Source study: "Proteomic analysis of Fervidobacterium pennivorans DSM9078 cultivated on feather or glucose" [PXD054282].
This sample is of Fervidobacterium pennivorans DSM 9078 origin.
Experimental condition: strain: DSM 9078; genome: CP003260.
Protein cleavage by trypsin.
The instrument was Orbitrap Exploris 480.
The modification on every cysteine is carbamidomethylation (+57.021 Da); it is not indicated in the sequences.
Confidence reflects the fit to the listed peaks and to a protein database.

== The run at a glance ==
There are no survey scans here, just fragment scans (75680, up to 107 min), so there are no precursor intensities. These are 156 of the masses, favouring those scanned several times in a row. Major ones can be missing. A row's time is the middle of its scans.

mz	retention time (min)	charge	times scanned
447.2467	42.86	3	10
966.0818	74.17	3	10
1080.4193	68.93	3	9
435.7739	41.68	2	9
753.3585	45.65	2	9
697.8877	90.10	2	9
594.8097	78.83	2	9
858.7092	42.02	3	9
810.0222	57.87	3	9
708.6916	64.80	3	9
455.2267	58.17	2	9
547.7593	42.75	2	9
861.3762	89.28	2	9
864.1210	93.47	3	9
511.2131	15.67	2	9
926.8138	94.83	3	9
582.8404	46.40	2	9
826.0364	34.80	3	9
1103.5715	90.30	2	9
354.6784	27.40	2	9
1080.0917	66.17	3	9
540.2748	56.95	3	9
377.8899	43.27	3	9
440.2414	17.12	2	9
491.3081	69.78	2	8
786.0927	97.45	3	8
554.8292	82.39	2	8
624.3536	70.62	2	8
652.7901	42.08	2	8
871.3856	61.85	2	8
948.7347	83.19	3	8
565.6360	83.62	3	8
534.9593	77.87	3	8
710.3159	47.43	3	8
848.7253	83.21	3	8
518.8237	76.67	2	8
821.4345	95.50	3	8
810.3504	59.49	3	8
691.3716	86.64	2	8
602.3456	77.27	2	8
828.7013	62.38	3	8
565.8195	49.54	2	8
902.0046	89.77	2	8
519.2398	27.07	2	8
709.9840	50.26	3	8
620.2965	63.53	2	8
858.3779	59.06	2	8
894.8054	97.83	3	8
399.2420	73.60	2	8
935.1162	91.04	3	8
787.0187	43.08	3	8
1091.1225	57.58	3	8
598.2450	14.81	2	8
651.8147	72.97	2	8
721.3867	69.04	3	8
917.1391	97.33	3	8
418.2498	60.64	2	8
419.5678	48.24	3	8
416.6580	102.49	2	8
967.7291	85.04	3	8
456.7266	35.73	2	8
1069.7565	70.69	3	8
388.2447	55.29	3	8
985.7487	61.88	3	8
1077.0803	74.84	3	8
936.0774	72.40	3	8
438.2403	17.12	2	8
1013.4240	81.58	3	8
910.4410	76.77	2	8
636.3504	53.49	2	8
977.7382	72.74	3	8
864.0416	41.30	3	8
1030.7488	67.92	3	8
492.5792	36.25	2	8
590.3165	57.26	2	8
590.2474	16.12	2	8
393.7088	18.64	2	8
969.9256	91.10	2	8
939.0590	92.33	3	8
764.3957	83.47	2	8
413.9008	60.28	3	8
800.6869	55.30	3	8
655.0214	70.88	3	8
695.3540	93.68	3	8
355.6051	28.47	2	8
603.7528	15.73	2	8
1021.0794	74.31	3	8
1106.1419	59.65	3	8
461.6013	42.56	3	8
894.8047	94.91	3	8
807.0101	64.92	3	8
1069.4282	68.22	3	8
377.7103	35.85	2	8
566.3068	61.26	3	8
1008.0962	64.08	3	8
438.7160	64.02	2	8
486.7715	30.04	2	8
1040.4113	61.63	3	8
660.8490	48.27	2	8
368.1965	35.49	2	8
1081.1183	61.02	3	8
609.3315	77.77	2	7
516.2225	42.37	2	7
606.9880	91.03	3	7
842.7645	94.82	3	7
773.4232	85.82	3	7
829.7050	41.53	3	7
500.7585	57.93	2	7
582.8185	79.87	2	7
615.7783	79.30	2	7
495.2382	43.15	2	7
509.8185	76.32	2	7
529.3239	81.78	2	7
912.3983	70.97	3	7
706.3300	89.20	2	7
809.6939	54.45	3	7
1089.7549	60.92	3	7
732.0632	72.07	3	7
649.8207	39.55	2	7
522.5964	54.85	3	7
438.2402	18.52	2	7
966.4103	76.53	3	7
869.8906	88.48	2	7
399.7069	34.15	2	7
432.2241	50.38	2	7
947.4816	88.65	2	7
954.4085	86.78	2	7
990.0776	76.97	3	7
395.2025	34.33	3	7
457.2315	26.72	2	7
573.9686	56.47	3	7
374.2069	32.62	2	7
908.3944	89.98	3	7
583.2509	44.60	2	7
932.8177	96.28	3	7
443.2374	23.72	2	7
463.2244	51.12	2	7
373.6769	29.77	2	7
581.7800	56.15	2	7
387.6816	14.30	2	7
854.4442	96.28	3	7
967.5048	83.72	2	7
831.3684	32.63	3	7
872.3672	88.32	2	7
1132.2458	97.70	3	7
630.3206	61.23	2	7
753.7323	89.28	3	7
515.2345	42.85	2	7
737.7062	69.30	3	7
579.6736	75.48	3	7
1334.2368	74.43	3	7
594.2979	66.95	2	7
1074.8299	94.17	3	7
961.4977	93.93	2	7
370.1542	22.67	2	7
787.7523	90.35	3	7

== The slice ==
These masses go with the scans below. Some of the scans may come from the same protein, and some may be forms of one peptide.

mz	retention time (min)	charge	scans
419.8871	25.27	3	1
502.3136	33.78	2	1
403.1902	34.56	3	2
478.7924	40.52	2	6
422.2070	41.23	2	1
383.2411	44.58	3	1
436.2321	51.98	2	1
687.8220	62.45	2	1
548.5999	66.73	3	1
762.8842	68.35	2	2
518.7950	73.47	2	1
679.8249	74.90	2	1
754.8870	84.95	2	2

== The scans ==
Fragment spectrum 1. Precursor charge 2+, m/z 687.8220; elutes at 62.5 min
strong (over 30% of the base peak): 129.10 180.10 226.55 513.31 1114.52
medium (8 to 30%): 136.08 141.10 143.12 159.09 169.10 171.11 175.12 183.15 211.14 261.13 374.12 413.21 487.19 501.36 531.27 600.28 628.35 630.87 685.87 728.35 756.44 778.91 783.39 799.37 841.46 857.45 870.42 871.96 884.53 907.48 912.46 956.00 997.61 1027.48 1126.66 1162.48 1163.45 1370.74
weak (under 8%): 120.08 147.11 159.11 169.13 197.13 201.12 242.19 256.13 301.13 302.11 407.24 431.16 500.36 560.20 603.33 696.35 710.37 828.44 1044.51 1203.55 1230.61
Potential peptides:
1. LM[+15.9949]SDLANEFYR (prob. 99%)
Fragment assignments:
1114.52 → y9
175.12 → y1
136.08 → immonium Y
799.37 → y6
912.46 → y7
728.35 → y5
1027.48 → y8
261.13 → b2
197.13 → b2-CH4SO
120.08 → immonium F

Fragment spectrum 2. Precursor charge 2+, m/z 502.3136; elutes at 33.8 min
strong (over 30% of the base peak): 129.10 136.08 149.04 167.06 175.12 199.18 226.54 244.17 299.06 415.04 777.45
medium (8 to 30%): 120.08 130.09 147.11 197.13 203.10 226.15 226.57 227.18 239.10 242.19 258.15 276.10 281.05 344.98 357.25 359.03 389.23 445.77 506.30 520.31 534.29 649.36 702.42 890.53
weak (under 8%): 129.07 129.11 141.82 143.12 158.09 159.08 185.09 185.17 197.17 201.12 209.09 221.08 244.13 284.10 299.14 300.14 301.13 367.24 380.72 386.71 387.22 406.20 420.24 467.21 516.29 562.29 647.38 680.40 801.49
Potential peptides:
1. IIKEYLPK (prob. 99%)
Fragment assignments:
129.10 → y1-H2O
199.18 → a2
777.45 → y6
244.17 → y2
136.08 → immonium Y
534.29 → int IKEY
649.36 → y5
147.11 → y1
130.09 → y1-NH3
226.15 → y2-H2O
890.53 → y7
445.77 → y7 2+
357.25 → y3
227.18 → b2
520.31 → y4
389.23 → y6 2+
406.20 → int EYL
647.38 → b5
380.72 → y6-NH3 2+

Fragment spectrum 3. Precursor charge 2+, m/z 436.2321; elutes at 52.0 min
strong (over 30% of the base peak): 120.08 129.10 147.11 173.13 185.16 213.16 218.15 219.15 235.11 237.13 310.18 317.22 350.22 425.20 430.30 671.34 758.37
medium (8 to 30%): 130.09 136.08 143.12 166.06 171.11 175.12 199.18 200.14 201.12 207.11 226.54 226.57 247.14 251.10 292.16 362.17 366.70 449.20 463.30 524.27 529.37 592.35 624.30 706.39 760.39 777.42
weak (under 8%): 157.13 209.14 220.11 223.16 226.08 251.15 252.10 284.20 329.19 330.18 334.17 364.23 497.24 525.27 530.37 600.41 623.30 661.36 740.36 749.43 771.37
Potential peptides:
1. ISFVDYK (prob. 99%)
Fragment assignments:
310.18 → y2
758.37 → y6
129.10 → y1-H2O
120.08 → immonium F
147.11 → y1
173.13 → a2
425.20 → y3
671.34 → y5
130.09 → y1-NH3
201.12 → b2
362.17 → int FVD
136.08 → immonium Y
449.20 → int SFVD
524.27 → y4
292.16 → y2-H2O
740.36 → y6-H2O
330.18 → b3-H2O
334.17 → int SFV
Probably mixed in: VHLIENAVLVAK, charge 3, m/z 435.93; its peaks: y2 218.15, b2 237.13, y3 317.22, b3 350.22, y4 430.30, b4 463.30, y5 529.37, b5 592.35, y6 600.41, b6 706.39, b7 777.42

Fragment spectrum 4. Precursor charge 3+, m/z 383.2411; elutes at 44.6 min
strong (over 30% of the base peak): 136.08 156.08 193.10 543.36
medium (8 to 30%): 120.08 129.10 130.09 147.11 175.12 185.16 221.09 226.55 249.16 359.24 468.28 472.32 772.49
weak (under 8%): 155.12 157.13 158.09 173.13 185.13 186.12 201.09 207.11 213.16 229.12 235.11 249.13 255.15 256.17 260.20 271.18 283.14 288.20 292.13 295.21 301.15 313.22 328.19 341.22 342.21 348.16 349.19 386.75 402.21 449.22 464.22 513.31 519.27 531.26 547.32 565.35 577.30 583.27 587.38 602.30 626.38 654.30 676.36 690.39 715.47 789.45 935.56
Potential peptides:
1. VLYGKDIVLK (prob. 99%)
Fragment assignments:
136.08 → immonium Y
129.10 → y1-H2O
185.16 → a2
147.11 → y1
772.49 → y7
130.09 → y1-NH3
468.28 → y8 2+
260.20 → y2
676.36 → b6
213.16 → b2
587.38 → y5
328.19 → int DIV
386.75 → y7 2+
789.45 → b7
935.56 → y8
464.22 → int YGKD
715.47 → y6
301.15 → int GKD
349.19 → int YGK

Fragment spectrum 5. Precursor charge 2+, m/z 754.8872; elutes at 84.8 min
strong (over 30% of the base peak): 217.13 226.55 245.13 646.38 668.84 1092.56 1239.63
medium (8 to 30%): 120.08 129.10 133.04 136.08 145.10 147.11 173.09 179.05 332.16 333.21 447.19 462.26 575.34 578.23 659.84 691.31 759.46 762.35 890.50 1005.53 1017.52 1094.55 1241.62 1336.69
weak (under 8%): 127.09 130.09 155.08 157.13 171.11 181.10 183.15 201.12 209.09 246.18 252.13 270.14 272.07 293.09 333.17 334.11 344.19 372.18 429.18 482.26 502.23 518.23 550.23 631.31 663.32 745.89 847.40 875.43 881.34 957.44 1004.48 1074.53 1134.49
Potential peptides:
1. ATPFSDMIAIESVK (prob. 75%)
2. ATPFSDMLAIESVK (prob. 25%)
Fragment assignments, assuming the first:
217.13 → int PF-CO
1092.56 → y10
245.13 → int PF
668.84 → y12 2+
646.38 → y6
1239.63 → y11
120.08 → immonium F
1005.53 → y9
759.46 → y7
1336.69 → y12
145.10 → a2
447.19 → int PFSD
147.11 → y1
659.84 → y12-H2O 2+
890.50 → y8
333.21 → y3
462.26 → y4
173.09 → b2
129.10 → y1-H2O
575.34 → y5
332.16 → int PFS
578.23 → int PFSDM
691.31 → int PFSDMI
246.18 → y2
252.13 → b3-H2O
130.09 → y1-NH3
155.08 → b2-H2O
334.11 → int SDM
270.14 → b3

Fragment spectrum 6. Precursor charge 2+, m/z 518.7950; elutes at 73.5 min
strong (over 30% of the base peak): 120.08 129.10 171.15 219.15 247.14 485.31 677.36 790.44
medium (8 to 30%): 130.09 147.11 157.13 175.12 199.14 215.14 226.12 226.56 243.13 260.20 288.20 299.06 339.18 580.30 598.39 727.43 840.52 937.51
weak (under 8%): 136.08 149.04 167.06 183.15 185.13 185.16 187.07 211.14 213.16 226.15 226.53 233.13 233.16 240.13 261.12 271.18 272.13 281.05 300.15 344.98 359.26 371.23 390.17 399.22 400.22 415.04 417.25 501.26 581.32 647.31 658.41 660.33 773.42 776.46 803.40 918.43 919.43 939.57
Potential peptides:
1. VFLPYELR (prob. 99%)
Fragment assignments:
677.36 → y5
219.15 → a2
247.14 → b2
120.08 → immonium F
790.44 → y6
339.18 → y5 2+
288.20 → y2
243.13 → int EL
175.12 → y1
937.51 → y7
215.14 → int EL-CO
660.33 → y5-NH3
390.17 → int PYE
233.13 → int PY-CO
417.25 → y3
261.12 → int PY
136.08 → immonium Y
183.15 → int LP-CO
773.42 → y6-NH3
211.14 → int LP
271.18 → y2-NH3
400.22 → y3-NH3

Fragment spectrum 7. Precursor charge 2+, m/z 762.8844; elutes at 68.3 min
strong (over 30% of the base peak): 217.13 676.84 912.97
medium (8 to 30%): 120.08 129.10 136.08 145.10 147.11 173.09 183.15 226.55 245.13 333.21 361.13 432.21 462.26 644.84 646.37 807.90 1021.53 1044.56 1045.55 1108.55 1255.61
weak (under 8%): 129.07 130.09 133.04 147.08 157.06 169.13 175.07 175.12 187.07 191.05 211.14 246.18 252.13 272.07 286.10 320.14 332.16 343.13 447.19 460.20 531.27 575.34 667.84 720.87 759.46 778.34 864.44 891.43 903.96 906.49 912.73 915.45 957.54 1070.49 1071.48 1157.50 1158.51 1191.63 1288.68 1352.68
Potential peptides:
1. ATPFSDM[+15.9949]IAIESVK (prob. 75%)
2. ATPFSDM[+15.9949]LAIESVK (prob. 25%)
Fragment assignments, assuming the first:
676.84 → y12 2+
1108.55 → y10
1044.56 → y10-CH4SO
120.08 → immonium F
147.11 → y1
129.10 → y1-H2O
145.10 → a2
1255.61 → y11
462.26 → y4
646.37 → y6
644.84 → y12-CH4SO 2+
333.21 → y3
173.09 → b2
1021.53 → y9
1352.68 → y12
447.19 → int PFSD
332.16 → int PFS
1191.63 → y11-CH4SO
130.09 → y1-NH3
906.49 → y8
667.84 → y12-H2O 2+
759.46 → y7
1288.68 → y12-CH4SO
246.18 → y2
575.34 → y5
252.13 → b3-H2O

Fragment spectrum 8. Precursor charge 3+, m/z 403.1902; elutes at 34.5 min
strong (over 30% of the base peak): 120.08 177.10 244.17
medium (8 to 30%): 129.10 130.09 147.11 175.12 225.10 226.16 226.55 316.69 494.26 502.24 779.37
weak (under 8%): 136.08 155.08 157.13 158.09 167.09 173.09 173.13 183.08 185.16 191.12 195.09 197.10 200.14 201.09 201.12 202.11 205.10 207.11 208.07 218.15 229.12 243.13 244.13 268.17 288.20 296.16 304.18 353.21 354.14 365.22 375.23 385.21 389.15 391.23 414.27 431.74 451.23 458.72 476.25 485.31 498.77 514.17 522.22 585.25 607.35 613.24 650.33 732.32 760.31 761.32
Potential peptides:
1. GFSHECVFPK (prob. 99%)
Fragment assignments:
120.08 → immonium F
177.10 → a2
244.17 → y2
129.10 → y1-H2O
147.11 → y1
225.10 → int SH
502.24 → y8 2+
779.37 → y6
226.16 → y2-H2O
130.09 → y1-NH3
391.23 → y3
354.14 → int SHE
514.17 → int SHEC
205.10 → b2
197.10 → int SH-CO
458.72 → y7 2+
650.33 → y5
389.15 → int ECV
522.22 → b9-H2O 2+

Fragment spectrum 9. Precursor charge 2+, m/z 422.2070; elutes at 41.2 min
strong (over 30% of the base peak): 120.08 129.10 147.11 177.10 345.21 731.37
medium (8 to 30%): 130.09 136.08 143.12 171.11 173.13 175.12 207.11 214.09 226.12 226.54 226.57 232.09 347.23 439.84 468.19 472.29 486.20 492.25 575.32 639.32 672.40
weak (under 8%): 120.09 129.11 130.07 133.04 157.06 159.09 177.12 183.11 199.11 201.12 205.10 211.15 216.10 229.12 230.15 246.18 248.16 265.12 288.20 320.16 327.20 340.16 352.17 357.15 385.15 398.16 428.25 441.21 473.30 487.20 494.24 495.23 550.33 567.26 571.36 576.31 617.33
Potential peptides:
1. GFFM[+15.9949]PTK (prob. 99%)
Fragment assignments:
120.08 → immonium F
177.10 → a2
129.10 → y1-H2O
345.21 → y3
147.11 → y1
639.32 → y5
130.09 → y1-NH3
575.32 → y5-CH4SO
492.25 → y4
205.10 → b2
428.25 → y4-CH4SO
248.16 → y2
320.16 → y5 2+
230.15 → y2-H2O
352.17 → b3
327.20 → y3-H2O

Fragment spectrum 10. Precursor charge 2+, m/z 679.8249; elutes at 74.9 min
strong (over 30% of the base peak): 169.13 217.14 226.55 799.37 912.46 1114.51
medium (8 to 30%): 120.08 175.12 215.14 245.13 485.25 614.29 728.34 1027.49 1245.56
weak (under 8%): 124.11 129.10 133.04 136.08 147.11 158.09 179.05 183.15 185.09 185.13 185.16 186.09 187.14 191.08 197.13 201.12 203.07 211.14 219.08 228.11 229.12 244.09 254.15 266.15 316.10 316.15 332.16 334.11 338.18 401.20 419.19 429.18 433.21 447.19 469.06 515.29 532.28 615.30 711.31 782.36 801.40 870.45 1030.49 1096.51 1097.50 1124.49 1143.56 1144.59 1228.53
Compared with scan 1, the neutral mass is about 15.99 Da lighter. Recurring here: that scan's y1, y5, y6, y7, y8 and y9. Moved by the same mass: that scan's b2 to 245.13.
Potential peptides:
1. LMSDLANEFYR (prob. 99%)
Fragment assignments:
1114.51 → y9
217.14 → a2
799.37 → y6
912.46 → y7
728.34 → y5
1027.49 → y8
245.13 → b2
175.12 → y1
1245.56 → y10
485.25 → y3
120.08 → immonium F
614.29 → y4
316.15 → int SDL
136.08 → immonium Y
334.11 → int MSD
338.18 → y2
447.19 → b4
1097.50 → y9-NH3
219.08 → int MS
1096.51 → y9-H2O
229.12 → int DL
201.12 → int DL-CO
332.16 → b3
316.10 → int MSD-H2O
711.31 → y5-NH3
1228.53 → y10-NH3
191.08 → int MS-CO
244.09 → int NE
186.09 → int AN
203.07 → int SD
782.36 → y6-NH3
419.19 → a4
429.18 → b4-H2O
185.13 → int LA
158.09 → y1-NH3

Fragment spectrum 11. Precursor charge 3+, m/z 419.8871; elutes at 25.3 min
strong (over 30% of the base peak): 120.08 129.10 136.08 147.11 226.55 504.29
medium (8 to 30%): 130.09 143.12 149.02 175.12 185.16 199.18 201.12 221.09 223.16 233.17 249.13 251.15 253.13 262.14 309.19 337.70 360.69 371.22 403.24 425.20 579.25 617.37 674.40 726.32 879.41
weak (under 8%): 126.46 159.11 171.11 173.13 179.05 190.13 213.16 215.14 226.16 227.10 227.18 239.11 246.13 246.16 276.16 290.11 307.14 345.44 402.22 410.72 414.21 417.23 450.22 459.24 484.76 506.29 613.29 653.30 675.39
Potential peptides:
1. HLKPEDLYDK (prob. 99%)
Fragment assignments:
136.08 → immonium Y
129.10 → y1-H2O
147.11 → y1
130.09 → y1-NH3
251.15 → b2
223.16 → a2
879.41 → y7
360.69 → b6 2+
425.20 → y3
262.14 → y2
417.23 → b7 2+
414.21 → precursor-NH3 3+
190.13 → b3 2+

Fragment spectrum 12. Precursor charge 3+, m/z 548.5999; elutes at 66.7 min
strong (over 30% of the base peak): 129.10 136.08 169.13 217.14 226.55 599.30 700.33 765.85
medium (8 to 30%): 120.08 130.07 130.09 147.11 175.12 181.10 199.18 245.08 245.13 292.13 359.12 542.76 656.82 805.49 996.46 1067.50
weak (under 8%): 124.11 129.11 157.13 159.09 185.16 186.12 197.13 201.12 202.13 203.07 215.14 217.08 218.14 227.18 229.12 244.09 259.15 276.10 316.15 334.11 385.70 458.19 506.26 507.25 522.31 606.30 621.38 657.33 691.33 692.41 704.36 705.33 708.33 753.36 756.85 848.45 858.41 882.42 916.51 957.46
Potential peptides:
1. LMSDLANEFYRER (prob. 99%)
Fragment assignments:
700.33 → y11 2+
217.14 → a2
599.30 → y9 2+
765.85 → y12 2+
136.08 → immonium Y
120.08 → immonium F
175.12 → y1
656.82 → y10 2+
542.76 → y8 2+
1067.50 → y8-NH3
996.46 → y7-NH3
245.13 → b2
229.12 → int DL
753.36 → y5-NH3
882.42 → y6-NH3
201.12 → int DL-CO
316.15 → int SDL
756.85 → y12-H2O 2+
507.25 → y7 2+
385.70 → y5 2+
606.30 → y4-NH3
691.33 → y11-H2O 2+
244.09 → int NE
129.11 → immonium R
334.11 → int MSD
203.07 → int SD

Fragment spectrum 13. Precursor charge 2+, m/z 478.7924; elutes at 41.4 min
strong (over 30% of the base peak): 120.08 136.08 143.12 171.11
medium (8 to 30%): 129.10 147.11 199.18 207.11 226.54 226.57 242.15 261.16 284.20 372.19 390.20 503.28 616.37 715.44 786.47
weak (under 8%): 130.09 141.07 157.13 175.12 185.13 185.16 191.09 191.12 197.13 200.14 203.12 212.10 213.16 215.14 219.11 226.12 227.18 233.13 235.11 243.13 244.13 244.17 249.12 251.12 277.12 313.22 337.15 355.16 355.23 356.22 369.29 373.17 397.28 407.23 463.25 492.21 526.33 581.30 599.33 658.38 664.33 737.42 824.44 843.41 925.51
Potential peptides:
1. AVAVLIENK (prob. 99%)
Fragment assignments:
143.12 → a2
171.11 → b2
129.10 → y1-H2O
786.47 → y7
616.37 → y5
242.15 → b3
261.16 → y2
372.19 → y3-H2O
284.20 → int AVL
390.20 → y3
503.28 → y4
199.18 → int LI-CO
715.44 → y6
147.11 → y1
227.18 → int LI
130.09 → y1-NH3
244.13 → y2-NH3
213.16 → int VL
243.13 → int IE
215.14 → int IE-CO
185.16 → int VL-CO
397.28 → int AVLI
356.22 → int LIE
599.33 → y5-NH3
373.17 → y3-NH3

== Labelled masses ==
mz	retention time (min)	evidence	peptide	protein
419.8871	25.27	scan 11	HLKPEDLYDK	Alcohol dehydrogenase, class IV (H9UCJ0)
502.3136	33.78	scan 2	IIKEYLPK	Alcohol dehydrogenase, class IV (H9UCJ0)
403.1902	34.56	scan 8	GFSHECVFPK	Alcohol dehydrogenase, class IV (H9UCJ0)
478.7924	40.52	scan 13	AVAVLIENK	Alcohol dehydrogenase, class IV (H9UCJ0)
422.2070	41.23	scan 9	GFFM[+15.9949]PTK	Alcohol dehydrogenase, class IV (H9UCJ0)
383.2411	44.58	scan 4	VLYGKDIVLK	Alcohol dehydrogenase, class IV (H9UCJ0)
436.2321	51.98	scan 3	ISFVDYK	Alcohol dehydrogenase, class IV (H9UCJ0)
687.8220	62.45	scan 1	LM[+15.9949]SDLANEFYR	Alcohol dehydrogenase, class IV (H9UCJ0)
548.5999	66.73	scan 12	LMSDLANEFYRER	Alcohol dehydrogenase, class IV (H9UCJ0)
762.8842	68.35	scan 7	ATPFSDM[+15.9949]IAIESVK (I or L uncertain)	Alcohol dehydrogenase, class IV (H9UCJ0)
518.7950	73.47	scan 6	VFLPYELR	Alcohol dehydrogenase, class IV (H9UCJ0)
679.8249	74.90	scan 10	LMSDLANEFYR	Alcohol dehydrogenase, class IV (H9UCJ0)
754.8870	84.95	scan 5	ATPFSDMIAIESVK (I or L uncertain)	Alcohol dehydrogenase, class IV (H9UCJ0)

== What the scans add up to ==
- Scans 1, 2, 3, 4, 5, 6, 7, 8, 9, 10, 11, 12 and 13: 11 peptides of Alcohol dehydrogenase, class IV (Ferpe_1132, H9UCJ0). These scans cover residues 2-18, 98-116, 152-168, 198-232 and 273-280 of its 358 residues.